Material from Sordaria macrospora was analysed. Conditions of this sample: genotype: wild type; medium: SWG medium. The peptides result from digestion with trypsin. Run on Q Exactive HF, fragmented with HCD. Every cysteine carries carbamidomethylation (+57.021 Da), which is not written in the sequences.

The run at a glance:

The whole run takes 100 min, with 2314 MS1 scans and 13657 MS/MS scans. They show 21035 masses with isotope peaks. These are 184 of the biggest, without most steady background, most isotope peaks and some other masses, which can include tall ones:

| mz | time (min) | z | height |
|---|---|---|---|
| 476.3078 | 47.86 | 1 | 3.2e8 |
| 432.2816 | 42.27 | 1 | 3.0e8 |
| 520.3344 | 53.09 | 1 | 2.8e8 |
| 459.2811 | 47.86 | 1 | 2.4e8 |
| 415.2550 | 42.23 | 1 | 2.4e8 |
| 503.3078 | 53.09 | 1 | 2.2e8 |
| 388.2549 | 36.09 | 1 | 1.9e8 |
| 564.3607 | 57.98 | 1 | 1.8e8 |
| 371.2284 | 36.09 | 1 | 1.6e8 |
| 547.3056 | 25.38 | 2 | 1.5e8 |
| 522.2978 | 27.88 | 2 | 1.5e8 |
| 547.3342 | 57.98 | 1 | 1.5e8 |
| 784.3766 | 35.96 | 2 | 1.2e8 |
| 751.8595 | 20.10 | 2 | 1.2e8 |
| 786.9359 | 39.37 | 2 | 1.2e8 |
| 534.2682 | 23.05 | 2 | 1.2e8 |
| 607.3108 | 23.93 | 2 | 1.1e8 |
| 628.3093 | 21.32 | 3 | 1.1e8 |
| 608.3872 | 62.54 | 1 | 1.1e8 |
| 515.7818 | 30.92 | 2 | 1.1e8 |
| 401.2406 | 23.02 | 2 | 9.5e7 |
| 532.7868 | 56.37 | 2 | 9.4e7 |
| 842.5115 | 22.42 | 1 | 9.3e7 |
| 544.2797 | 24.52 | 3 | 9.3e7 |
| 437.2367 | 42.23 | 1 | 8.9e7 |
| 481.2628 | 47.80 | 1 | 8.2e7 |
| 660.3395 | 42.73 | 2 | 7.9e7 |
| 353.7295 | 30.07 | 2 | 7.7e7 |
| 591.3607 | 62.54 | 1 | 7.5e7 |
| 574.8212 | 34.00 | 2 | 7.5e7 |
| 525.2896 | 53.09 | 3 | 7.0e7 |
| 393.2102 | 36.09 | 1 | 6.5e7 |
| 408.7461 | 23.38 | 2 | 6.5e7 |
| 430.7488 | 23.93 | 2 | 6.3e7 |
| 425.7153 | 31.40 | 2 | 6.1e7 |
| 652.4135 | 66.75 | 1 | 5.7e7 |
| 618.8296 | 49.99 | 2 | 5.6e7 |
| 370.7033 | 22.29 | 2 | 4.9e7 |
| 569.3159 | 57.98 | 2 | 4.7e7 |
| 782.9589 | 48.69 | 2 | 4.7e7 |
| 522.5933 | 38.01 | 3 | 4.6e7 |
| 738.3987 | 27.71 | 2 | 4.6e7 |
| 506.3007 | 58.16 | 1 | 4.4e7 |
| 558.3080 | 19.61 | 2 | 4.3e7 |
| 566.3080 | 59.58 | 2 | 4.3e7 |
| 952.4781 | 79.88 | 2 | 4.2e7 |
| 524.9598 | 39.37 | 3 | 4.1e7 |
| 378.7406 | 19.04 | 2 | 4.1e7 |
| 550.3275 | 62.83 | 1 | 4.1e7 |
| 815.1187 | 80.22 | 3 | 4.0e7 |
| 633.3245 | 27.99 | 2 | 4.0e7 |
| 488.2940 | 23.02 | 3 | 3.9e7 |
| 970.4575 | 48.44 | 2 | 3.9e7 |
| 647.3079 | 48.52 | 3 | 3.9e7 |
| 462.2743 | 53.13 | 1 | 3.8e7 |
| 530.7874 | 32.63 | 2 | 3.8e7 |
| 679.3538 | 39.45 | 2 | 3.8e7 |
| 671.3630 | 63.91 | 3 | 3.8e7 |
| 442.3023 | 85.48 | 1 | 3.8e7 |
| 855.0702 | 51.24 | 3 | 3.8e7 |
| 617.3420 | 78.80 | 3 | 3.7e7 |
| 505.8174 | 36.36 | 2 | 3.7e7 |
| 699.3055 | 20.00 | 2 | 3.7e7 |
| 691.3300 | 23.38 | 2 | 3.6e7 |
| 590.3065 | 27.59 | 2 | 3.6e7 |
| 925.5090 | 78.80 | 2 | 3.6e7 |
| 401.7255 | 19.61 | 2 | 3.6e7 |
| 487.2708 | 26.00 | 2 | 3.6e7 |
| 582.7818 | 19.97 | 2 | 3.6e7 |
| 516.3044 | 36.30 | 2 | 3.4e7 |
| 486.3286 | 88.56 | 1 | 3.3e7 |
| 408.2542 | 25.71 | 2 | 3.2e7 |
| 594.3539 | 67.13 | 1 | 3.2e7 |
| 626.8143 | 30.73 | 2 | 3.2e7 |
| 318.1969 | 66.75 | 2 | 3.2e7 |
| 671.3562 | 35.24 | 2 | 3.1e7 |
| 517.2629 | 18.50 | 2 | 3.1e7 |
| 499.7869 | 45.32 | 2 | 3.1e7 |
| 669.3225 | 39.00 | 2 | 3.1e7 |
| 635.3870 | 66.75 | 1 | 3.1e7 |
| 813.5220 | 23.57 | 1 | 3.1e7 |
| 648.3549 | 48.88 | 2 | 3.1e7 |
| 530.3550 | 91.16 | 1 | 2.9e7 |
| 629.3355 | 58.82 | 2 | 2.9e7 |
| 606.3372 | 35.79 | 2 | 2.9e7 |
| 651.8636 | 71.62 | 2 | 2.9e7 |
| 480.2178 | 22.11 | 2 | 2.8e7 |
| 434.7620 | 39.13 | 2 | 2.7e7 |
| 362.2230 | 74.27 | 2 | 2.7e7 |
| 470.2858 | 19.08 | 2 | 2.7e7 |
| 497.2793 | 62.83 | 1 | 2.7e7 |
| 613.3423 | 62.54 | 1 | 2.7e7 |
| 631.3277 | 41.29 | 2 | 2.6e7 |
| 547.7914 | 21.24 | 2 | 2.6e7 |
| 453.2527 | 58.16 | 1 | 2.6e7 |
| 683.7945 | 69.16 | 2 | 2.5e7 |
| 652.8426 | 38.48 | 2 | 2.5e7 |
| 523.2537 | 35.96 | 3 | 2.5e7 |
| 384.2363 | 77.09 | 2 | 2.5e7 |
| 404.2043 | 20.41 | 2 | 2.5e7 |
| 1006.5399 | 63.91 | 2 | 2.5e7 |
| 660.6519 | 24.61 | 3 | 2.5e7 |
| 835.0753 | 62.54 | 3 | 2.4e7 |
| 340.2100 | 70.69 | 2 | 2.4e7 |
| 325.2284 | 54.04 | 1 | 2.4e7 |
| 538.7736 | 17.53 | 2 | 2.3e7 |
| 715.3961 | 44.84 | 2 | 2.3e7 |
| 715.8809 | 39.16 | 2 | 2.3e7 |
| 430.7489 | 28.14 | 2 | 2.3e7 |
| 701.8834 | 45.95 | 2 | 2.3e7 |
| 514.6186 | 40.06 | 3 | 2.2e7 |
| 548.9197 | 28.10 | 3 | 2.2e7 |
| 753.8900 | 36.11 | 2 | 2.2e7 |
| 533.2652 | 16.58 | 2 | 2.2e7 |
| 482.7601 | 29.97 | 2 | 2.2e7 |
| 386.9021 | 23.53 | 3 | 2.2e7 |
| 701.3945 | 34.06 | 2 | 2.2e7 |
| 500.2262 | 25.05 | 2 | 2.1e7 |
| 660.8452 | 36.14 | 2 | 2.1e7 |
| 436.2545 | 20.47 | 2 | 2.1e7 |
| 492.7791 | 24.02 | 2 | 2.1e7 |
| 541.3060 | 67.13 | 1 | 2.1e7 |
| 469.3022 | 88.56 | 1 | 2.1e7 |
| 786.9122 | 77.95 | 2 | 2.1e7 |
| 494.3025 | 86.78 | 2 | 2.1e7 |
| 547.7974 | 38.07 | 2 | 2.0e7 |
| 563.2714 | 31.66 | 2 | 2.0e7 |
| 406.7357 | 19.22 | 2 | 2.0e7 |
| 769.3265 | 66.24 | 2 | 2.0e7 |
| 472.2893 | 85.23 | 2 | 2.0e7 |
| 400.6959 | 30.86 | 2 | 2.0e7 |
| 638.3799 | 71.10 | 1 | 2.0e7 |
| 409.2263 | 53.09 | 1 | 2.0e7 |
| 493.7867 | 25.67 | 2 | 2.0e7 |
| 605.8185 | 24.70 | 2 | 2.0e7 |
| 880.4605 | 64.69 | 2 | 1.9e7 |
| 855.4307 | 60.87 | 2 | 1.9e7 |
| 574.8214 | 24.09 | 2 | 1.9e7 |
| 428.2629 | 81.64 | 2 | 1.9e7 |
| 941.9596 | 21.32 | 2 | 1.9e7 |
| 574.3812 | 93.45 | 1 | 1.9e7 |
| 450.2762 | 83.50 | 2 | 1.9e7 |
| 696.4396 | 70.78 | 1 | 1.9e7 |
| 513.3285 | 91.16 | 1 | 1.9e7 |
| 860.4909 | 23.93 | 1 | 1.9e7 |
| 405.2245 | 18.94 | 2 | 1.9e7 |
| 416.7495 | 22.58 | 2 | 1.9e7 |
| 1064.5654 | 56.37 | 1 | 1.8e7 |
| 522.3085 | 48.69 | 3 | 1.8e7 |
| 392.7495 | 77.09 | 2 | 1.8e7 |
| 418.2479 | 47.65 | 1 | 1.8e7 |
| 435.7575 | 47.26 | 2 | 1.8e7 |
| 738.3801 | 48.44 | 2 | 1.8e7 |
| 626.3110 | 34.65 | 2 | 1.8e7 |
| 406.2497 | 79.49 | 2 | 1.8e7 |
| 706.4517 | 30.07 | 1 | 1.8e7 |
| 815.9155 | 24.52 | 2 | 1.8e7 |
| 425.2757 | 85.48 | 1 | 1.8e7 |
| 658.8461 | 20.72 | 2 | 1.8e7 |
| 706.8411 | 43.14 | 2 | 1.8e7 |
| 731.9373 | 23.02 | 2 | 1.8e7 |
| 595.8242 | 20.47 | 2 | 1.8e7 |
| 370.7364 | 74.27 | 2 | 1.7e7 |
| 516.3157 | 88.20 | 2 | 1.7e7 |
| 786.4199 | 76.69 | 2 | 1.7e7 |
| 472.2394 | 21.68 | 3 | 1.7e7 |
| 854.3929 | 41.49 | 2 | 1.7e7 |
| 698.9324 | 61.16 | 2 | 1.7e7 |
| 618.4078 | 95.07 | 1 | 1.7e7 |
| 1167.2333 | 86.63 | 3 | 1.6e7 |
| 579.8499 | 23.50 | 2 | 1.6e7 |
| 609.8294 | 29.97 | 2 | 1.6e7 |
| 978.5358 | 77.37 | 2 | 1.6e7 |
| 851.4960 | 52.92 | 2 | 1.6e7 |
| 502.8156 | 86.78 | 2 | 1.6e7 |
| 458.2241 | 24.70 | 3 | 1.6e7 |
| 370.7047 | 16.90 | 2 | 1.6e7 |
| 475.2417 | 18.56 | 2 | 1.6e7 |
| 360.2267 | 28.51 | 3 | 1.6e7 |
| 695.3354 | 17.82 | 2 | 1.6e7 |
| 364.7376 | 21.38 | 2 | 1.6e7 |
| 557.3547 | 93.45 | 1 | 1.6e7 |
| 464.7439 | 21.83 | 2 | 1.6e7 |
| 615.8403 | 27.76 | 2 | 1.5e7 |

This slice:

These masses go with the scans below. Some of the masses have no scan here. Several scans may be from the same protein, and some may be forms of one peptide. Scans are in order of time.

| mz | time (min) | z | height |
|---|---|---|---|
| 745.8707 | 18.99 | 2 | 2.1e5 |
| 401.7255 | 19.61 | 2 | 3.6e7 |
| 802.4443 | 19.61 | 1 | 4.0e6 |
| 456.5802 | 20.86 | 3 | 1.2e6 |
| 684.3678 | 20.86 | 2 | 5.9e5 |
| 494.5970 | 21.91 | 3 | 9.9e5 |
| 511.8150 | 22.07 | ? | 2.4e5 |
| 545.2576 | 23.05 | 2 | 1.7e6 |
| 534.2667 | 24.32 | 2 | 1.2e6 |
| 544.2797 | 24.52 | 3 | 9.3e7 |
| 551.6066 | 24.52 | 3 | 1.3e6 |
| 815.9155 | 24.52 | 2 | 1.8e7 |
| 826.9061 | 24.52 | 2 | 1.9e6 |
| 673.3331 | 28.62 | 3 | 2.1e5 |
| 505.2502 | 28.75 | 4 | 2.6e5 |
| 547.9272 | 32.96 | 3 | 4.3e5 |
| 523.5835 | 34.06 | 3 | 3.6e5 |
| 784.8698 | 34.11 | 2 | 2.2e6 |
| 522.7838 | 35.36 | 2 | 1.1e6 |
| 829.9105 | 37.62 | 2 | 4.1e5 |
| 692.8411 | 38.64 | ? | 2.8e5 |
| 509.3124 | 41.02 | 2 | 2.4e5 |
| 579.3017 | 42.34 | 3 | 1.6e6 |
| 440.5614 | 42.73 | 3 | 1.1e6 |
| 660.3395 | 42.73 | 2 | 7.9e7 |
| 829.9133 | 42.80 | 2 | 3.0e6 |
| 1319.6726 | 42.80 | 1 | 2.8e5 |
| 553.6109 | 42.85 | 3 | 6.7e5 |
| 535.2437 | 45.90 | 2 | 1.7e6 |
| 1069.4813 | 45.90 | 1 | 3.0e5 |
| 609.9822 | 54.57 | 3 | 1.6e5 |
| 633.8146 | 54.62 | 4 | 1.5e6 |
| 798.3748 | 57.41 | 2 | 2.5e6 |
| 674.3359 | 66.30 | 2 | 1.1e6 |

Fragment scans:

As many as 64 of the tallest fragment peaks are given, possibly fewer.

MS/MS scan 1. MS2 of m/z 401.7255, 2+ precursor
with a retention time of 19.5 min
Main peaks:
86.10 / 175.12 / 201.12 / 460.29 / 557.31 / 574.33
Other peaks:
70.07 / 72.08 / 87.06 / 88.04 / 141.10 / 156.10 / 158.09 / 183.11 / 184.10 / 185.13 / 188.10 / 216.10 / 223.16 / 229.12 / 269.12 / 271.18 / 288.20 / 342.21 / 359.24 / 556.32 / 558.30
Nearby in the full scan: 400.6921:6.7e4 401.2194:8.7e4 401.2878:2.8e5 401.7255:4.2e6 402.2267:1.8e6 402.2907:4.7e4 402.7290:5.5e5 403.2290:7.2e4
Match: DLNTAIR
Assignment confidence: very high
Protein: Aldehyde dehydrogenase (SMACR_08869, A0A8S8ZEQ2)
Annotated peaks: 86.10 imm. L/I, 87.06 imm. N, 88.04 a1, 158.09 y1-NH3, 175.12 y1, 185.13 int. AI, 188.10 int. NT-CO, 201.12 a2, 216.10 int. NT, 229.12 b2, 271.18 y2-NH3, 288.20 y2, 342.21 y3-NH3, 359.24 y3, 460.29 y4, 556.32 y5-H2O, 557.31 y5-NH3, 574.33 y5

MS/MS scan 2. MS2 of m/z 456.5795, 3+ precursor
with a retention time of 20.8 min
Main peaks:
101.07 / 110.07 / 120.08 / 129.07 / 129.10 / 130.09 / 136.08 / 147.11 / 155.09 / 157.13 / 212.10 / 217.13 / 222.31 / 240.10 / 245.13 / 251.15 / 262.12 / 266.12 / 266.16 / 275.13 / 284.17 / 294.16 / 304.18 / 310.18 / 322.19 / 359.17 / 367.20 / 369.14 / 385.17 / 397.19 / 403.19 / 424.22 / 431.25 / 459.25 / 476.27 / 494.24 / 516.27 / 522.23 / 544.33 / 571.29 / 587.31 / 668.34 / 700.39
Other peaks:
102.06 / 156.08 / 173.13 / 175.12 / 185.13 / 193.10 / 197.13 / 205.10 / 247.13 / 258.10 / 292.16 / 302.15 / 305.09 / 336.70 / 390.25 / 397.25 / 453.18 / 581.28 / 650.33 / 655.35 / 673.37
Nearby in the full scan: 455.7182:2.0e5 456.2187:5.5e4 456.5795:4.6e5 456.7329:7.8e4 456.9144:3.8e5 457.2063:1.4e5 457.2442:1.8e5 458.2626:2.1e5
Match: ALHHQLPFGGYK
Assignment confidence: very high
Protein: Aldehyde dehydrogenase (SMACR_08869, A0A8S8ZEQ2)
Annotated peaks: 101.07 imm. Q, 110.07 imm. H, 120.08 imm. F, 129.10 y1-H2O, 130.09 y1-NH3, 136.08 imm. Y, 147.11 y1, 157.13 a2, 185.13 b2, 205.10 int. FG, 217.13 int. PF-CO, 245.13 int. PF, 247.13 int. HH-CO, 251.15 int. LH, 262.12 int. FGG, 266.12 int. HQ, 275.13 int. HH, 294.16 b5^2, 302.15 int. PFG, 304.18 b3-H2O, 310.18 y2, 322.19 b3, 359.17 int. PFGG, 367.20 y3, 403.19 int. HHQ, 424.22 y4, 431.25 a4, 459.25 b4, 516.27 int. LHHQ, 522.23 int. PFGGY, 571.29 y5, 587.31 b5, 668.34 y6, 700.39 b6

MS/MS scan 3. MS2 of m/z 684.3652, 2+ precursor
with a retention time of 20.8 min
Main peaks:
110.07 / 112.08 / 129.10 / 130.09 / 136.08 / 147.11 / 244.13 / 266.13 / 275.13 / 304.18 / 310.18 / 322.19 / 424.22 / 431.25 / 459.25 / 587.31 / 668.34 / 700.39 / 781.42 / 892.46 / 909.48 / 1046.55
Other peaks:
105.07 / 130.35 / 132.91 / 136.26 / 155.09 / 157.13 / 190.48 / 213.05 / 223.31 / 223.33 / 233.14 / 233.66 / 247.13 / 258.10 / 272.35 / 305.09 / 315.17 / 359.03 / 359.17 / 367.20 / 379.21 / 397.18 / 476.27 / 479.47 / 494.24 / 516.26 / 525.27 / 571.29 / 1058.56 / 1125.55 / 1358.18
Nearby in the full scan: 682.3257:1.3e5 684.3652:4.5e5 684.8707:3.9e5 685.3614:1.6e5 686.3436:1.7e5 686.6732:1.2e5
Same neutral mass as scan 2, at another charge and at about the same time. Shared peaks include scan 2's b5, b6, y1, y2, y3, y4, y5 and y6.
Match: ALHHQLPFGGYK
Assignment confidence: very high
Protein: Aldehyde dehydrogenase (SMACR_08869, A0A8S8ZEQ2)
Annotated peaks: 110.07 imm. H, 129.10 y1-H2O, 130.09 y1-NH3, 136.08 imm. Y, 147.11 y1, 157.13 a2, 247.13 int. HH-CO, 266.13 int. HQ, 275.13 int. HH, 304.18 b3-H2O, 310.18 y2, 322.19 b3, 359.17 int. PFGG, 367.20 y3, 379.21 int. HQL, 424.22 y4, 431.25 a4, 459.25 b4, 571.29 y5, 587.31 b5, 668.34 y6, 700.39 b6, 781.42 y7, 892.46 y8-NH3, 909.48 y8, 1046.55 y9, 1058.56 b10

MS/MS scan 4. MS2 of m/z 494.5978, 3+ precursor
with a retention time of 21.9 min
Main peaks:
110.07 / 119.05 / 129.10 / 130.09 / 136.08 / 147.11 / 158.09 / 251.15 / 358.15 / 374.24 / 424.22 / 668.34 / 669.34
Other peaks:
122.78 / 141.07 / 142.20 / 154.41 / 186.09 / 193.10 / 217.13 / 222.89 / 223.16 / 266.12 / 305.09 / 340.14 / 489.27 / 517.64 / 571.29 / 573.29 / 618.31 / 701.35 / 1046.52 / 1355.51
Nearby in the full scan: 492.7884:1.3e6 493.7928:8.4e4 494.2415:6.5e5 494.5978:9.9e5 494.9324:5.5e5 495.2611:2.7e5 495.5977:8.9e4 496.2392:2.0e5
Relative to scan 2, this peptide measures about 114.05 Da heavier. Recurring here: that scan's y1, y4, y5 and y6. Shifted by that mass: that scan's b4 to 573.29 (b5 here), b5 to 701.35 (b6 here).
Match: NALHHQLPFGGYK
Assignment confidence: very high
Protein: Aldehyde dehydrogenase (SMACR_08869, A0A8S8ZEQ2)
Annotated peaks: 110.07 imm. H, 129.10 y1-H2O, 130.09 y1-NH3, 136.08 imm. Y, 147.11 y1, 158.09 a2, 186.09 b2, 223.16 int. LH-CO, 251.15 int. LH, 266.12 int. HQ, 424.22 y4, 571.29 y5, 573.29 b5, 668.34 y6, 701.35 b6

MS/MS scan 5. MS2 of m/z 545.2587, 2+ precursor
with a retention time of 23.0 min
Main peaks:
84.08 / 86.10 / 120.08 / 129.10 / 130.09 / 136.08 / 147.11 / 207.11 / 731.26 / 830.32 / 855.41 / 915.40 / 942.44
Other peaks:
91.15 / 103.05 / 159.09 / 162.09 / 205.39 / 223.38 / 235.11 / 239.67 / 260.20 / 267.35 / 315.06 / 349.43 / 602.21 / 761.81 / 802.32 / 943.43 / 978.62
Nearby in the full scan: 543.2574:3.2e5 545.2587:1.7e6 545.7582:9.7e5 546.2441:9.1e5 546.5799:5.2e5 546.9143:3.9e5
Match: FSTEDEVIK with a sodium ion in place of a proton (+21.982 Da) (unlocalised)
Assignment confidence: high
Protein: Aldehyde dehydrogenase (SMACR_08869, A0A8S8ZEQ2)
Annotated peaks: 84.08 imm. K-NH3, 86.10 imm. L/I, 120.08 imm. F, 129.10 y1-H2O, 130.09 y1-NH3, 147.11 y1, 207.11 a2, 235.11 b2, 260.20 y2, 602.21 b5, 731.26 b6, 830.32 b7, 855.41 y7, 942.44 y8

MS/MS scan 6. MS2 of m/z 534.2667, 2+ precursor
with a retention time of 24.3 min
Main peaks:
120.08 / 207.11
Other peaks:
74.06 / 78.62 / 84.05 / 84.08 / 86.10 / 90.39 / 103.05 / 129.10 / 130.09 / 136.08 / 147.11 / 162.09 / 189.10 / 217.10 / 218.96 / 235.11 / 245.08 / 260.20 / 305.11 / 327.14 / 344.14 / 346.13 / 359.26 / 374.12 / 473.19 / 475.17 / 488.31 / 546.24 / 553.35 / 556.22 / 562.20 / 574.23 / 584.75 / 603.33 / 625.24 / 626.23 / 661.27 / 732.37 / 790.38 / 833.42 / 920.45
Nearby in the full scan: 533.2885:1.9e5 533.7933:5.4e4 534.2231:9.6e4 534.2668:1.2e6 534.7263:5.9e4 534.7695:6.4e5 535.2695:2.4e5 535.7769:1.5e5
Against scan 5, the neutral mass is about 21.98 Da lighter. The peaks in common include that scan's b2, y1 and y2. Shifted by that mass: scan 5's y7 to 833.42, y8 to 920.45.
Match: FSTEDEVIK
Assignment confidence: very high
Protein: Aldehyde dehydrogenase (SMACR_08869, A0A8S8ZEQ2)
Annotated peaks: 74.06 imm. T, 84.05 imm. E-H2O, 84.08 imm. K-NH3, 86.10 imm. L/I, 120.08 imm. F, 129.10 y1-H2O, 130.09 y1-NH3, 147.11 y1, 207.11 a2, 217.10 b2-H2O, 235.11 b2, 245.08 int. ED, 260.20 y2, 344.14 int. DEV, 346.13 int. TED, 359.26 y3, 374.12 int. EDE, 475.17 int. TEDE, 488.31 y4, 603.33 y5, 732.37 y6, 833.42 y7, 920.45 y8

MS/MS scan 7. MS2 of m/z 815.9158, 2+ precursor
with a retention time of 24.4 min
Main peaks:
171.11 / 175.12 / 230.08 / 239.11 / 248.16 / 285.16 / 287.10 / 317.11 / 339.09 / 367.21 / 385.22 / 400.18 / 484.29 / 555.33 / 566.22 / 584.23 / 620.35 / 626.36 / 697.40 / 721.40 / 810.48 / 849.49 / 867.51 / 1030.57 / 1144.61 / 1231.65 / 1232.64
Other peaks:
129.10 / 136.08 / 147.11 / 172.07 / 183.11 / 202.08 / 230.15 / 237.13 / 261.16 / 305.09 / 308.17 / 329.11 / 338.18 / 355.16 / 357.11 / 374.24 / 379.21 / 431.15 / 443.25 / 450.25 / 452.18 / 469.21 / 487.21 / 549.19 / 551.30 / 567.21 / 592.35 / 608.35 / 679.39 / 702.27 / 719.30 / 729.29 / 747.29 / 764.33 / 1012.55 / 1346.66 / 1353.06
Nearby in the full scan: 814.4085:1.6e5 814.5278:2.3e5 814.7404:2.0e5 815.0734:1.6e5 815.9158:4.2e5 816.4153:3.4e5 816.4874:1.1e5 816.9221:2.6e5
Match: LGNDSNYGLAAAVHTK
Assignment confidence: very high
Protein: Aldehyde dehydrogenase (SMACR_08869, A0A8S8ZEQ2)
Annotated peaks: 129.10 y1-H2O, 136.08 imm. Y, 147.11 y1, 171.11 b2, 172.07 int. GN, 202.08 int. SN, 230.08 int. ND, 230.15 y2-H2O, 237.13 int. VH, 239.11 int. HT, 248.16 y2, 285.16 b3, 287.10 int. GND, 308.17 int. AVH, 317.11 int. NDS, 338.18 int. VHT, 367.21 y3-H2O, 379.21 int. AAVH, 385.22 y3, 400.18 b4, 431.15 int. NDSN, 469.21 b5-H2O, 484.29 y4, 487.21 b5, 555.33 y5, 584.23 b6-NH3, 608.35 y6-H2O, 626.36 y6, 679.39 y7-H2O, 697.40 y7, 747.29 b7-NH3, 764.33 b7, 810.48 y8, 849.49 y9-H2O, 867.51 y9, 1012.55 y10-H2O, 1030.57 y10, 1144.61 y11, 1231.65 y12, 1346.66 y13

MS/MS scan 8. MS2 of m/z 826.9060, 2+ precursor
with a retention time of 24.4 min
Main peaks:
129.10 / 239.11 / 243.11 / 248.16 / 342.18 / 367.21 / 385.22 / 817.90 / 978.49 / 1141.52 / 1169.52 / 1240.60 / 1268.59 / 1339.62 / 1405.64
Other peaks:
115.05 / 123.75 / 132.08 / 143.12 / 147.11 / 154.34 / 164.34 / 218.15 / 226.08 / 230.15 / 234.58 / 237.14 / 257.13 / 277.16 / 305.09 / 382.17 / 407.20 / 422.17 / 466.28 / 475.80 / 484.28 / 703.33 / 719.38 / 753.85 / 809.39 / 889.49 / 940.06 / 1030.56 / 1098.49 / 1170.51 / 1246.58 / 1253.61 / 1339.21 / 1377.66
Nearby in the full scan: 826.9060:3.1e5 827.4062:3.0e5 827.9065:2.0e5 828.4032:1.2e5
Match: LGNDSNYGLAAAVHTK with a sodium ion in place of a proton (+21.982 Da); the site is not settled
Assignment confidence: low
Protein: Aldehyde dehydrogenase (SMACR_08869, A0A8S8ZEQ2), if the peptide is right
Annotated peaks: 129.10 y1-H2O, 143.12 a2, 147.11 y1, 230.15 y2-H2O, 237.14 int. VH, 239.11 int. HT, 248.16 y2, 367.21 y3-H2O, 385.22 y3, 422.17 b4, 466.28 y4-H2O, 484.28 y4, 703.33 b14^2, 753.85 b15^2, 817.90 prec-H2O^2, 1030.56 y10, 1098.49 b11, 1141.52 a12, 1169.52 b12, 1240.60 a13, 1268.59 b13, 1377.66 a14, 1405.64 b14

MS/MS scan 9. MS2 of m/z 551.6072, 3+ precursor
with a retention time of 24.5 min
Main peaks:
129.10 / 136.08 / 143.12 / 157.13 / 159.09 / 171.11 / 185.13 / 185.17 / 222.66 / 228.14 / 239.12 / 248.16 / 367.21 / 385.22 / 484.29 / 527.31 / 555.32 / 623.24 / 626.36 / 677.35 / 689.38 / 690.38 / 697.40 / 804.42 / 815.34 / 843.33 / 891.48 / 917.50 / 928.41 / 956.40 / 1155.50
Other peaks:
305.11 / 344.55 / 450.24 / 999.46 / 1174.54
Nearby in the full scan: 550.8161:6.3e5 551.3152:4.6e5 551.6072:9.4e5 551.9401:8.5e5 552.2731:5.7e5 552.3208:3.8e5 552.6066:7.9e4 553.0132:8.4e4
Against scan 7, the neutral mass is about 21.98 Da heavier. Shared peaks include that scan's b2, y2, y3, y4, y5, y6 and y7.
Match: LGNDSNYGLAAAVHTK + a sodium ion in place of a proton (+21.982 Da) (site open)
Assignment confidence: high
Protein: Aldehyde dehydrogenase (SMACR_08869, A0A8S8ZEQ2)
Annotated peaks: 129.10 y1-H2O, 136.08 imm. Y, 143.12 a2, 157.13 int. LA-CO, 171.11 b2, 185.13 int. LA, 239.12 int. HT, 248.16 y2, 367.21 y3-H2O, 385.22 y3, 484.29 y4, 555.32 y5, 623.24 b6, 626.36 y6, 697.40 y7, 843.33 b8, 956.40 b9

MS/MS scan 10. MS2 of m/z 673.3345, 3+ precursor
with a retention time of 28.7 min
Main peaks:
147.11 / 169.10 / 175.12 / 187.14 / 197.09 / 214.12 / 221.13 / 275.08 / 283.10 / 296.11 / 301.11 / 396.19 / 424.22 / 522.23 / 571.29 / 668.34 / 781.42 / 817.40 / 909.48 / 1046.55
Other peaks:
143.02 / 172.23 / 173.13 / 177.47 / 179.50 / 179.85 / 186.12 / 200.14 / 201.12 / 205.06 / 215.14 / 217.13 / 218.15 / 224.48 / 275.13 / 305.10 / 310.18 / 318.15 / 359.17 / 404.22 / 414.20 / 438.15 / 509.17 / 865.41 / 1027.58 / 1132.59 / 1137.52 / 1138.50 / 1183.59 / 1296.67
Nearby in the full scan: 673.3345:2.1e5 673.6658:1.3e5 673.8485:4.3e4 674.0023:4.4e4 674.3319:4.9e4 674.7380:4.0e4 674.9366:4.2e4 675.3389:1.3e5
Against scan 4, the neutral mass is about 536.21 Da heavier. Shared peaks include scan 4's y1, y4, y5 and y6.
Match: VNCYNALHHQLPFGGYK
Assignment confidence: very high
Protein: Aldehyde dehydrogenase (SMACR_08869, A0A8S8ZEQ2)
Annotated peaks: 147.11 y1, 186.12 a2, 197.09 b2-NH3, 214.12 b2, 275.08 int. NC, 275.13 int. HH, 310.18 y2, 359.17 int. PFGG, 424.22 y4, 438.15 int. NCY, 522.23 int. PFGGY, 571.29 y5, 668.34 y6, 781.42 y7, 817.40 b14-H2O^2, 909.48 y8, 1046.55 y9, 1183.59 y10, 1296.67 y11

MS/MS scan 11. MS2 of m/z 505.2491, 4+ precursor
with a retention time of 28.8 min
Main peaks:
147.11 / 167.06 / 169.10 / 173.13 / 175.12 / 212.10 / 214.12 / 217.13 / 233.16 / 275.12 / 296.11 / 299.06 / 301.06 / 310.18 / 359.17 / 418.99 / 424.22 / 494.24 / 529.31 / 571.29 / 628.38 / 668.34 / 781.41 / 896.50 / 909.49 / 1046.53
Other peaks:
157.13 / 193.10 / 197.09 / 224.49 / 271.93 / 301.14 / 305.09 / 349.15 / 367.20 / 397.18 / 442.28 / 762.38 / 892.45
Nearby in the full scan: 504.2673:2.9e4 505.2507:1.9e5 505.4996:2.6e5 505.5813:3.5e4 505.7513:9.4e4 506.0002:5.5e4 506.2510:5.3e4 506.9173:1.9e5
The same neutral mass as scan 10, in a different charge state and at about the same time. Recurring here: scan 10's b2, y1, y2, y4, y5 and y6.
Match: VNCYNALHHQLPFGGYK
Assignment confidence: very high
Protein: Aldehyde dehydrogenase (SMACR_08869, A0A8S8ZEQ2)
Annotated peaks: 147.11 y1, 197.09 b2-NH3, 214.12 b2, 275.12 int. HH, 310.18 y2, 349.15 int. YNA, 359.17 int. PFGG, 367.20 y3, 424.22 y4, 571.29 y5, 668.34 y6, 892.45 y8-NH3

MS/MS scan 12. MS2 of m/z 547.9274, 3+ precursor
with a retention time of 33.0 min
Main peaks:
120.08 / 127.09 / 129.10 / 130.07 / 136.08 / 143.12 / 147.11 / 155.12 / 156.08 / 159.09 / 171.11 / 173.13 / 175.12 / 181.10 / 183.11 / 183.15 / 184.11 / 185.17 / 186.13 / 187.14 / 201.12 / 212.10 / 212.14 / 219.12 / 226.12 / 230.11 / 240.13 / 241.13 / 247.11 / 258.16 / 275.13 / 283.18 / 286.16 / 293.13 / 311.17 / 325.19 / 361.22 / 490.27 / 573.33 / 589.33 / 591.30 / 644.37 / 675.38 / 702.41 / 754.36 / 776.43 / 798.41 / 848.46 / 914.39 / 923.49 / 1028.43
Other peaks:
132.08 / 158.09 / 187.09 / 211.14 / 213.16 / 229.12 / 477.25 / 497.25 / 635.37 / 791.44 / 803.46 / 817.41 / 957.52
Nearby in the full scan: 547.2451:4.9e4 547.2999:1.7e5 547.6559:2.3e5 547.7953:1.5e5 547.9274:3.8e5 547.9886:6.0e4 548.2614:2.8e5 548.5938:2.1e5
Match: AGTVWVNCYNALHH
Assignment confidence: very high
Protein: Aldehyde dehydrogenase (SMACR_08869, A0A8S8ZEQ2)
Annotated peaks: 136.08 imm. Y, 156.08 y1, 159.09 imm. W, 212.10 b3-H2O, 230.11 b3, 275.13 y2-H2O, 293.13 y2, 311.17 b4-H2O, 477.25 y4, 497.25 b5-H2O, 591.30 y5, 754.36 y6, 914.39 y7, 1028.43 y8

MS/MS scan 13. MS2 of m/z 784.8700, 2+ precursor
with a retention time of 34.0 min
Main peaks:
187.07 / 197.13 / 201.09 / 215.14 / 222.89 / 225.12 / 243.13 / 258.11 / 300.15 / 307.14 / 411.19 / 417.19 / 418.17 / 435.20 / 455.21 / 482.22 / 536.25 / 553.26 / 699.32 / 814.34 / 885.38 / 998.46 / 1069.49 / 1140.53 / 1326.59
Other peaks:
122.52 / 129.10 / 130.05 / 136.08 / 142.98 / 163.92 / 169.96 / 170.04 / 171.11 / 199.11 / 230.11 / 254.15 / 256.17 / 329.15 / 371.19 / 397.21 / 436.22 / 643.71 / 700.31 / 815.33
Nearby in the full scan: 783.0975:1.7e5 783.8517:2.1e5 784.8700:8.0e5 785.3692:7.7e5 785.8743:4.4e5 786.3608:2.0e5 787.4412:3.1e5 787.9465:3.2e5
Match: ELGEAALAN[Deamidated]YTQCK
Assignment confidence: very high
Protein: Aldehyde dehydrogenase (SMACR_08869, A0A8S8ZEQ2)
Annotated peaks: 129.10 y1-H2O, 136.08 imm. Y, 171.11 int. LG, 187.07 int. GE, 201.09 int. EA, 215.14 a2, 225.12 b2-H2O, 230.11 int. TQ, 243.13 b2, 256.17 int. AAL, 258.11 int. GEA, 300.15 b3, 307.14 y2, 329.15 int. GEAA, 371.19 int. LGEA, 411.19 b4-H2O, 417.19 y3-H2O, 418.17 y3-NH3, 435.20 y3, 482.22 b5-H2O, 536.25 y4, 553.26 b6-H2O, 699.32 y5, 814.34 y6, 885.38 y7, 998.46 y8, 1069.49 y9, 1140.53 y10, 1326.59 y12

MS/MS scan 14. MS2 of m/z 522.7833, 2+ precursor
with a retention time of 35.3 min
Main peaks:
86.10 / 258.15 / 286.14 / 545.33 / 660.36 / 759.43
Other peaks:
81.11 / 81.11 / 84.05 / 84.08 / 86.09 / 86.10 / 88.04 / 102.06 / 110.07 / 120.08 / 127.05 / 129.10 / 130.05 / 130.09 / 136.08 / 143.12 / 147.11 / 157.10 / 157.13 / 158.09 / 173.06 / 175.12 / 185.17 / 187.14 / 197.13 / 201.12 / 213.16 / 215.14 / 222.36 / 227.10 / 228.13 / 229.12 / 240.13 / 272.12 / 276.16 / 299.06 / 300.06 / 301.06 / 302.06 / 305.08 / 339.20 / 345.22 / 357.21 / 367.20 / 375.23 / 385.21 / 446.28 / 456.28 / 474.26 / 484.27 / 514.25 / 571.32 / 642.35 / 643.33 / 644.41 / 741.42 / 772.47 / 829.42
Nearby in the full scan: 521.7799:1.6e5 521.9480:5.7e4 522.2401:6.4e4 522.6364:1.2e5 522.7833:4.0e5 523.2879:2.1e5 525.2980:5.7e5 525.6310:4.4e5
Match: EVGVESLGVR
Assignment confidence: low
Protein: Adenine DNA glycosylase (SMACR_07714, A0A8S9A403), if the peptide is right
Annotated peaks: 84.05 imm. E-H2O, 86.10 imm. L/I, 102.06 a1, 129.10 int. VG-CO, 157.10 int. VG, 158.09 y1-NH3, 175.12 y1, 201.12 a2, 229.12 b2, 258.15 a3, 286.14 b3, 357.21 a4, 367.20 b4-H2O, 385.21 b4, 514.25 b5, 642.35 y6-H2O, 643.33 y6-NH3, 660.36 y6, 741.42 y7-H2O, 759.43 y7

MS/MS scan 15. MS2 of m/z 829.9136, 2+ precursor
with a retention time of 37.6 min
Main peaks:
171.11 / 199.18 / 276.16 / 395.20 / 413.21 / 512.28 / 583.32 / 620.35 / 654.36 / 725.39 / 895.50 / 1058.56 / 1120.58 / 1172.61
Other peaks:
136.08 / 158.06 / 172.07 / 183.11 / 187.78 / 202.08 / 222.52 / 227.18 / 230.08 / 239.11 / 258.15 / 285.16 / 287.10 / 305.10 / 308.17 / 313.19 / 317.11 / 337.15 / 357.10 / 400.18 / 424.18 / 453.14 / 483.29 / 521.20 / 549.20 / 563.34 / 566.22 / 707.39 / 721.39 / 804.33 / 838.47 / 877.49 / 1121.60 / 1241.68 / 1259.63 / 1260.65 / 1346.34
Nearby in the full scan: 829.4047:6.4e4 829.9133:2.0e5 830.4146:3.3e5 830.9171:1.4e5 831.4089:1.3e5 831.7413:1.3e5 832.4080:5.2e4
Relative to scan 7, this peptide measures about 28.00 Da heavier. Recurring here: that scan's b2, b3 and b4. Moved by the same mass: scan 7's y2 to 276.16, y3 to 413.21, y4 to 512.28, y5 to 583.32, y6 to 654.36.
Match: LGNDSNYGLAAAVHT[Formyl]K
Assignment confidence: high
Protein: Aldehyde dehydrogenase (SMACR_08869, A0A8S8ZEQ2)
Annotated peaks: 136.08 imm. Y, 171.11 b2, 172.07 int. GN, 202.08 int. SN, 230.08 int. ND, 258.15 y2-H2O, 276.16 y2, 285.16 b3, 287.10 int. GND, 308.17 int. AVH, 313.19 int. GLAA, 317.11 int. NDS, 395.20 y3-H2O, 400.18 b4, 413.21 y3, 512.28 y4, 583.32 y5, 654.36 y6, 707.39 y7-H2O, 725.39 y7, 804.33 b8-NH3, 838.47 y8, 877.49 y9-H2O, 895.50 y9, 1058.56 y10, 1172.61 y11, 1259.63 y12

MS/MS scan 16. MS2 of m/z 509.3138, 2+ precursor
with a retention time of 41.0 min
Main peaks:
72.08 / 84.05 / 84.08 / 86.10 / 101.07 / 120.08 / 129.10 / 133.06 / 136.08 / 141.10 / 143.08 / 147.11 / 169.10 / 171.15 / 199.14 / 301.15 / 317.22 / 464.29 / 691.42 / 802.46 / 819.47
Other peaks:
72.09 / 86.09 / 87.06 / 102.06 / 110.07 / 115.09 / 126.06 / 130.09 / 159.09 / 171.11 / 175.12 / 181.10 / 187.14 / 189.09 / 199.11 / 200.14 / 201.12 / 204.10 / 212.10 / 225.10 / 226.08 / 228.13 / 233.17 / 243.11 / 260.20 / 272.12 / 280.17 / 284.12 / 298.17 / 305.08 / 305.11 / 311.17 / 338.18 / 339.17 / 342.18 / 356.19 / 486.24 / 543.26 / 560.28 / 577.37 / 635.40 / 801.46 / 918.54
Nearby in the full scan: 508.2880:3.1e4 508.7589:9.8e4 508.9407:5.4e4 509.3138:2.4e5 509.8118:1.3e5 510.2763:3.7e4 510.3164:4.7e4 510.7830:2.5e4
Match: VVQNIFGLK
Assignment confidence: high
Protein: Mitochondrial import inner membrane translocase subunit TIM44 (SMACR_02949, A0A8S9A338)
Annotated peaks: 72.08 imm. V, 84.05 imm. Q-NH3, 84.08 imm. K-NH3, 86.10 imm. L/I, 87.06 imm. N, 101.07 imm. Q, 120.08 imm. F, 129.10 y1-H2O, 130.09 y1-NH3, 147.11 y1, 171.11 int. GL, 171.15 a2, 199.14 b2, 200.14 int. VQ-CO, 228.13 int. VQ, 243.11 int. QN, 260.20 y2, 317.22 y3, 356.19 int. QNI, 464.29 y4, 577.37 y5, 691.42 y6, 802.46 y7-NH3, 819.47 y7, 918.54 y8

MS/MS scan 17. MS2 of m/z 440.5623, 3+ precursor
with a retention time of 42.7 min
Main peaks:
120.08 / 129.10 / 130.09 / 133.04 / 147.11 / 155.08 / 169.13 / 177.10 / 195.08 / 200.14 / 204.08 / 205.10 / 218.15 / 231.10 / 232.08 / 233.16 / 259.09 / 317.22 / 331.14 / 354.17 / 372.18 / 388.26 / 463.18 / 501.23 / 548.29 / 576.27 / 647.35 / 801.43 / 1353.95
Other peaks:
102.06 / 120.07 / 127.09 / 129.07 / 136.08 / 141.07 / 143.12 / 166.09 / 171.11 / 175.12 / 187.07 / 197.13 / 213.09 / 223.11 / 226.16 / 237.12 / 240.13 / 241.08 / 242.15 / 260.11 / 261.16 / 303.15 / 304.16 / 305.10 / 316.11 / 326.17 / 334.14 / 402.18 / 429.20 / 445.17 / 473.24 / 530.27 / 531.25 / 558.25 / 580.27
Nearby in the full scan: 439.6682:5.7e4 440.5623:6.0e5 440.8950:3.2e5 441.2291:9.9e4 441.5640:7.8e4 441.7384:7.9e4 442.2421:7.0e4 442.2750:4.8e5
Match: EEIFGPVCAVAK
Assignment confidence: very high
Protein: Aldehyde dehydrogenase (SMACR_08869, A0A8S8ZEQ2)
Annotated peaks: 102.06 a1, 120.08 imm. F, 127.09 int. GP-CO, 129.10 y1-H2O, 130.09 y1-NH3, 133.04 imm. C(cam), 143.12 int. AV-CO, 147.11 y1, 155.08 int. GP, 169.13 int. PV-CO, 171.11 int. AV, 177.10 int. FG-CO, 197.13 int. PV, 200.14 y2-H2O, 204.08 int. CA-CO, 205.10 int. FG, 218.15 y2, 231.10 a2, 232.08 int. CA, 233.16 int. IF-CO, 241.08 b2-H2O, 259.09 b2, 260.11 int. VC, 261.16 int. IF, 317.22 y3, 331.14 int. VCA, 354.17 b3-H2O, 372.18 b3, 388.26 y4, 501.23 b4-H2O, 548.29 y5, 558.25 b5-H2O, 576.27 b5, 647.35 y6, 801.43 y8

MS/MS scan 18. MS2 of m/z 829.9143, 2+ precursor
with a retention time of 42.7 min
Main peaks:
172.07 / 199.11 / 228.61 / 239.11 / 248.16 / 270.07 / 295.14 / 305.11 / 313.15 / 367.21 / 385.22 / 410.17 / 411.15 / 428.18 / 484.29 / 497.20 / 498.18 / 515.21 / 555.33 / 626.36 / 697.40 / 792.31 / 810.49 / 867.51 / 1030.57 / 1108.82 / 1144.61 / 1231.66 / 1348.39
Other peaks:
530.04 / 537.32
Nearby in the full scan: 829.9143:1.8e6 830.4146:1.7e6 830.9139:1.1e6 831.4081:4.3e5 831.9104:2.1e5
Compared with scan 7, this peptide measures about 28.00 Da heavier. The peaks in common include scan 7's y5, y6, y7, y8, y9, y10, y11 and y12. Moved by the same mass: that scan's b2 to 199.11, b3 to 313.15, b4 to 428.18, b5 to 515.21, b7 to 792.31.
Match: [Formyl]-LGNDSNYGLAAAVHTK
Assignment confidence: high
Protein: Aldehyde dehydrogenase (SMACR_08869, A0A8S8ZEQ2)
Annotated peaks: 172.07 int. GN, 199.11 b2, 239.11 int. HT, 248.16 y2, 295.14 b3-H2O, 313.15 b3, 367.21 y3-H2O, 385.22 y3, 410.17 b4-H2O, 411.15 b4-NH3, 428.18 b4, 484.29 y4, 497.20 b5-H2O, 498.18 b5-NH3, 515.21 b5, 537.32 y5-H2O, 555.33 y5, 626.36 y6, 697.40 y7, 792.31 b7, 810.49 y8, 867.51 y9, 1030.57 y10, 1144.61 y11, 1231.66 y12

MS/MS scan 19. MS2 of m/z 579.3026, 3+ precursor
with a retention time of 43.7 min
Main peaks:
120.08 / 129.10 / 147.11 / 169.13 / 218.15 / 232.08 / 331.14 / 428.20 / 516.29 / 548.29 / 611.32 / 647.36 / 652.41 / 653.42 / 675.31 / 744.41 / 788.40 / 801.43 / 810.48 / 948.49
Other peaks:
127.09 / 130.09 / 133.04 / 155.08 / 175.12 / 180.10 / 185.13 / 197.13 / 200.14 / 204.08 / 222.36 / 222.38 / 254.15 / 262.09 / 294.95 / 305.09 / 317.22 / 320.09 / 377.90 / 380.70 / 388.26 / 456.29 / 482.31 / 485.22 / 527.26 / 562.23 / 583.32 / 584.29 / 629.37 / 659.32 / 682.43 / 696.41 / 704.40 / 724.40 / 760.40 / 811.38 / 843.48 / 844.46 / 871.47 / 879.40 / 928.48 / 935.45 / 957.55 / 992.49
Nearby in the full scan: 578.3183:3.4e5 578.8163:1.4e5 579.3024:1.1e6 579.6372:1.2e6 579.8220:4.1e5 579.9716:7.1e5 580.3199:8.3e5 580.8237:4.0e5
Against scan 17, the neutral mass is about 416.22 Da heavier. Shared peaks include that scan's y1, y2, y3, y4, y5, y6 and y8. Moved by the same mass: that scan's b2 to 675.31 (b5 here), b3 to 788.40 (b6 here), b5 to 992.49 (b8 here).
Match: IM[Oxidation]REEIFGPVCAVAK
Assignment confidence: very high
Protein: Aldehyde dehydrogenase (SMACR_08869, A0A8S8ZEQ2)
Annotated peaks: 120.08 imm. F, 127.09 int. GP-CO, 129.10 y1-H2O, 130.09 y1-NH3, 133.04 imm. C(cam), 147.11 y1, 155.08 int. GP, 197.13 b2-CH4SO, 200.14 y2-H2O, 218.15 y2, 232.08 int. CA, 254.15 int. GPV, 317.22 y3, 331.14 int. VCA, 388.26 y4, 428.20 int. PVCA, 527.26 int. PVCAV, 548.29 y5, 562.23 int. M[Oxidation]REE, 611.32 b5-CH4SO, 647.36 y6, 675.31 b5, 724.40 b6-CH4SO, 744.41 y7, 760.40 a6, 788.40 b6, 801.43 y8, 871.47 b7-CH4SO, 928.48 b8-CH4SO, 935.45 b7, 948.49 y9, 992.49 b8

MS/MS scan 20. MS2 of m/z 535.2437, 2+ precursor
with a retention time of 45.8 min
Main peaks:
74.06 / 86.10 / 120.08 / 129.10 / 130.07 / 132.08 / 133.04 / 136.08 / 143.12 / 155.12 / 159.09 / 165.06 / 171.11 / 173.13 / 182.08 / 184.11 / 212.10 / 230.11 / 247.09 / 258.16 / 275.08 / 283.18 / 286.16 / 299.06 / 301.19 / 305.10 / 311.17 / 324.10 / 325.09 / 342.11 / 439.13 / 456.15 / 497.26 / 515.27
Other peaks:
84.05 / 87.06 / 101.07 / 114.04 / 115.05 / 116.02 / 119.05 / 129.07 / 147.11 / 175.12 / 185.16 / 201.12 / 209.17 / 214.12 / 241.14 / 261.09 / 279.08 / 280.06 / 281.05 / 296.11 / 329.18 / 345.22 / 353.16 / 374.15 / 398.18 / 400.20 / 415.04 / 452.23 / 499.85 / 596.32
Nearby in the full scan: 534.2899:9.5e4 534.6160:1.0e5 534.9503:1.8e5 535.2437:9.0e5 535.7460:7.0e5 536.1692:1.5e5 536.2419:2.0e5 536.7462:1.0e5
Match: AGTVWVNCY
Assignment confidence: very high
Protein: Aldehyde dehydrogenase (SMACR_08869, A0A8S8ZEQ2)
Annotated peaks: 74.06 imm. T, 87.06 imm. N, 101.07 a2, 129.07 b2, 133.04 imm. C(cam), 136.08 imm. Y, 159.09 imm. W, 182.08 y1, 212.10 b3-H2O, 230.11 b3, 301.19 a4, 311.17 b4-H2O, 324.10 y2-H2O, 329.18 b4, 342.11 y2, 374.15 int. VNC, 400.20 int. WVN, 439.13 y3-NH3, 456.15 y3, 515.27 b5, 596.32 b6-H2O

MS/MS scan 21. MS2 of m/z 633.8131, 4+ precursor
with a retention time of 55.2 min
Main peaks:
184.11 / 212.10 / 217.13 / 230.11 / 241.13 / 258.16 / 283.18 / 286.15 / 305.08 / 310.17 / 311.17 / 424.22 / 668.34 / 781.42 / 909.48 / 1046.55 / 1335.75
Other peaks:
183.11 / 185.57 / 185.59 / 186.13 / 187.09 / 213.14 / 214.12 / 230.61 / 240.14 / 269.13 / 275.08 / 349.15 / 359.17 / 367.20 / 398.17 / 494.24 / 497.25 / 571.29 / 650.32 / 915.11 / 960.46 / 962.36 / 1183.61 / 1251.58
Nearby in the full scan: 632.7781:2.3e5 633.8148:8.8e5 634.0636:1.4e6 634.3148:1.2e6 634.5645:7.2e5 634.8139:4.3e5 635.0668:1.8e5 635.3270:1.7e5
Relative to scan 10, the neutral mass is about 514.24 Da heavier. Recurring here: that scan's y2, y4, y5, y6, y7, y8, y9 and y10.
Match: AGTVWVNCYNALHHQLPFGGYK
Assignment confidence: high
Protein: Aldehyde dehydrogenase (SMACR_08869, A0A8S8ZEQ2)
Annotated peaks: 212.10 b3-H2O, 214.12 int. VN, 230.11 b3, 258.16 int. VW-CO, 275.08 int. NC, 286.15 int. VW, 310.17 y2, 311.17 b4-H2O, 349.15 int. YNA, 359.17 int. PFGG, 367.20 y3, 424.22 y4, 497.25 b5-H2O, 571.29 y5, 668.34 y6, 781.42 y7, 909.48 y8, 1046.55 y9, 1183.61 y10

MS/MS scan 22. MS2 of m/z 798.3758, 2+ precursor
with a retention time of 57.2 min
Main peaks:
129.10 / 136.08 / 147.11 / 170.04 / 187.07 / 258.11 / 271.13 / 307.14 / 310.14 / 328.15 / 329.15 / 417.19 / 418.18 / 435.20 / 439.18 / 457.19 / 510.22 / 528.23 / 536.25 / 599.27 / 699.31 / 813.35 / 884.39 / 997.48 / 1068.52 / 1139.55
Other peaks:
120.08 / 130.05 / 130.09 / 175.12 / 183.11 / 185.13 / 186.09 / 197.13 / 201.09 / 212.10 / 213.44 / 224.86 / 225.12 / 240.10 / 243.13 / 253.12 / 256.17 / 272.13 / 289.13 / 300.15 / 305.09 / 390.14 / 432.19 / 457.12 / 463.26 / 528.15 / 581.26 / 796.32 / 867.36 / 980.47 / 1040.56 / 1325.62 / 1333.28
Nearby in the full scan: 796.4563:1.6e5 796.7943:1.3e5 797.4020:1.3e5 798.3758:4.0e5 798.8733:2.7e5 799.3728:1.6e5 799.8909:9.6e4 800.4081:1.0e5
Relative to scan 13, this peptide measures about 27.01 Da heavier. Shared peaks include that scan's y2, y3, y4 and y5.
Match: [Formyl]-ELGEAALANYTQCK
Assignment confidence: high
Protein: Aldehyde dehydrogenase (SMACR_08869, A0A8S8ZEQ2)
Annotated peaks: 129.10 y1-H2O, 130.05 a1, 130.09 y1-NH3, 136.08 imm. Y, 147.11 y1, 185.13 int. AL, 186.09 int. AN, 187.07 int. GE, 201.09 int. EA, 240.10 int. GEA-H2O, 243.13 a2, 253.12 b2-H2O, 256.17 int. AAL, 258.11 int. GEA, 271.13 b2, 289.13 y2-H2O, 300.15 a3, 307.14 y2, 310.14 b3-H2O, 328.15 b3, 390.14 int. TQC, 417.19 y3-H2O, 418.18 y3-NH3, 435.20 y3, 439.18 b4-H2O, 457.19 b4, 510.22 b5-H2O, 528.23 b5, 536.25 y4, 581.26 b6-H2O, 599.27 b6, 699.31 y5, 796.32 y6-NH3, 813.35 y6, 867.36 y7-NH3, 884.39 y7, 997.48 y8, 1068.52 y9, 1139.55 y10, 1325.62 y12

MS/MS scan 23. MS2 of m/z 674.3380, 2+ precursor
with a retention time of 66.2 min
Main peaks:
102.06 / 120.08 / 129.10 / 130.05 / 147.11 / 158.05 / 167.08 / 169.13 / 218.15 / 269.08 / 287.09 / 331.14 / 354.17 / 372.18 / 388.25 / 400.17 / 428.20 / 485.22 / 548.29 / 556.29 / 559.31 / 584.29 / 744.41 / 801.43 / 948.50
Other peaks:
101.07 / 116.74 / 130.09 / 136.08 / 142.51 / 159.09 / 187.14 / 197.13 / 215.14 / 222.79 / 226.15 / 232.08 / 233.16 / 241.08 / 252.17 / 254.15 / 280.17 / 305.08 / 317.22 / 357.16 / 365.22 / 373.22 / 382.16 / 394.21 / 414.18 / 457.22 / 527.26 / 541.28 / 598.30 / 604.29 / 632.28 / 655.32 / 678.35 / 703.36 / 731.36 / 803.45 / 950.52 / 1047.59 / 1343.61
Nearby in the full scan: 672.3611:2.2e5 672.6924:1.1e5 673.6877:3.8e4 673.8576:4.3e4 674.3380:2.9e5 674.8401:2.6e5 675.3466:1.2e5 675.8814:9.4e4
Relative to scan 17, the neutral mass is about 28.00 Da heavier. The peaks in common include scan 17's y1, y2, y3, y4, y5 and y8. Moved by the same mass: that scan's b2 to 287.09, b3 to 400.17.
Match: [Formyl]-EEIFGPVCAVAK
Assignment confidence: high
Protein: Aldehyde dehydrogenase (SMACR_08869, A0A8S8ZEQ2)
Annotated peaks: 102.06 imm. E, 120.08 imm. F, 129.10 y1-H2O, 130.05 a1, 130.09 y1-NH3, 147.11 y1, 158.05 b1, 169.13 int. PV-CO, 197.13 int. PV, 218.15 y2, 232.08 int. CA, 254.15 int. GPV, 269.08 b2-H2O, 287.09 b2, 317.22 y3, 331.14 int. VCA, 357.16 int. PVC, 372.18 a3, 382.16 b3-H2O, 388.25 y4, 400.17 b3, 414.18 int. GPVC, 428.20 int. PVCA, 527.26 int. PVCAV, 548.29 y5, 598.30 int. PVCAVA, 744.41 y7, 801.43 y8, 948.50 y9

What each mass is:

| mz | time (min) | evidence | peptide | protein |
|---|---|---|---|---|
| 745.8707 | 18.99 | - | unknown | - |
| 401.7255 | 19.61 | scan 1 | DLNTAIR | Aldehyde dehydrogenase (A0A8S8ZEQ2) |
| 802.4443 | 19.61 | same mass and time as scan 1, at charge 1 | DLNTAIR | Aldehyde dehydrogenase (A0A8S8ZEQ2) |
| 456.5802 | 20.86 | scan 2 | ALHHQLPFGGYK | Aldehyde dehydrogenase (A0A8S8ZEQ2) |
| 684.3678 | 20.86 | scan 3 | ALHHQLPFGGYK | Aldehyde dehydrogenase (A0A8S8ZEQ2) |
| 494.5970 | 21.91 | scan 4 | NALHHQLPFGGYK | Aldehyde dehydrogenase (A0A8S8ZEQ2) |
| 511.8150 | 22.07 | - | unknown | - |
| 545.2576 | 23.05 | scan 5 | FSTEDEVIK + a sodium ion in place of a proton (+21.982 Da) (site open) | Aldehyde dehydrogenase (A0A8S8ZEQ2) |
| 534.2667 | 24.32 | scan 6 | FSTEDEVIK | Aldehyde dehydrogenase (A0A8S8ZEQ2) |
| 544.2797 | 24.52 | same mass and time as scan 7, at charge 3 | LGNDSNYGLAAAVHTK | Aldehyde dehydrogenase (A0A8S8ZEQ2) |
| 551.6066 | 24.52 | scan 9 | LGNDSNYGLAAAVHTK with a sodium ion in place of a proton (+21.982 Da) (unlocalised) | Aldehyde dehydrogenase (A0A8S8ZEQ2) |
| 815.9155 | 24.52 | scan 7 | LGNDSNYGLAAAVHTK | Aldehyde dehydrogenase (A0A8S8ZEQ2) |
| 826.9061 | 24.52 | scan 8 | LGNDSNYGLAAAVHTK plus a sodium ion in place of a proton (+21.982 Da), site not determined (only a guess) | Aldehyde dehydrogenase (A0A8S8ZEQ2), if the peptide is right |
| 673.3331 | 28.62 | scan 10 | VNCYNALHHQLPFGGYK | Aldehyde dehydrogenase (A0A8S8ZEQ2) |
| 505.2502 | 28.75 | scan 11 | VNCYNALHHQLPFGGYK | Aldehyde dehydrogenase (A0A8S8ZEQ2) |
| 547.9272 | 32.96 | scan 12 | AGTVWVNCYNALHH | Aldehyde dehydrogenase (A0A8S8ZEQ2) |
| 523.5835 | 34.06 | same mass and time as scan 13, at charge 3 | ELGEAALAN[Deamidated]YTQCK | Aldehyde dehydrogenase (A0A8S8ZEQ2) |
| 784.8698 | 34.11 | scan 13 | ELGEAALAN[Deamidated]YTQCK | Aldehyde dehydrogenase (A0A8S8ZEQ2) |
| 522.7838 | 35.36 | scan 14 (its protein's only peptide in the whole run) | EVGVESLGVR (uncertain) | Adenine DNA glycosylase (A0A8S9A403), if the peptide is right (rests on one peptide) |
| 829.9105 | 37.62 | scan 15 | LGNDSNYGLAAAVHT[Formyl]K | Aldehyde dehydrogenase (A0A8S8ZEQ2) |
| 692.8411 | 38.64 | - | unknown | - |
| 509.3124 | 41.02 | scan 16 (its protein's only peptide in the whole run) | VVQNIFGLK | Mitochondrial import inner membrane translocase subunit TIM44 (A0A8S9A338) (rests on one peptide) |
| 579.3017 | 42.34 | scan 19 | IM[Oxidation]REEIFGPVCAVAK | Aldehyde dehydrogenase (A0A8S8ZEQ2) |
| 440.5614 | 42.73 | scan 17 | EEIFGPVCAVAK | Aldehyde dehydrogenase (A0A8S8ZEQ2) |
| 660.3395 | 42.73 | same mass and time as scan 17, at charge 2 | EEIFGPVCAVAK | Aldehyde dehydrogenase (A0A8S8ZEQ2) |
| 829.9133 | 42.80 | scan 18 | [Formyl]-LGNDSNYGLAAAVHTK | Aldehyde dehydrogenase (A0A8S8ZEQ2) |
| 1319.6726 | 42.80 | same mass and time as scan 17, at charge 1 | EEIFGPVCAVAK | Aldehyde dehydrogenase (A0A8S8ZEQ2) |
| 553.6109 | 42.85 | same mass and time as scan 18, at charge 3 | [Formyl]-LGNDSNYGLAAAVHTK | Aldehyde dehydrogenase (A0A8S8ZEQ2) |
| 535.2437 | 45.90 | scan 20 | AGTVWVNCY | Aldehyde dehydrogenase (A0A8S8ZEQ2) |
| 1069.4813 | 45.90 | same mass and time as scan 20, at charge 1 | AGTVWVNCY | Aldehyde dehydrogenase (A0A8S8ZEQ2) |
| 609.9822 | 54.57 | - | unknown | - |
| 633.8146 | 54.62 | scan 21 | AGTVWVNCYNALHHQLPFGGYK | Aldehyde dehydrogenase (A0A8S8ZEQ2) |
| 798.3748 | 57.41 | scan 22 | [Formyl]-ELGEAALANYTQCK | Aldehyde dehydrogenase (A0A8S8ZEQ2) |
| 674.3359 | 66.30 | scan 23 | [Formyl]-EEIFGPVCAVAK | Aldehyde dehydrogenase (A0A8S8ZEQ2) |

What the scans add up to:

- Scans 1, 2, 3, 4, 5, 6, 7, 9, 10, 11, 12, 13, 15, 17, 18, 19, 20, 21, 22 and 23: 12 peptides of Aldehyde dehydrogenase (SMACR_08869, A0A8S8ZEQ2). These scans cover residues 393-439, 446-467 and 474-487 of its 494 residues. Scan 8 may belong here too.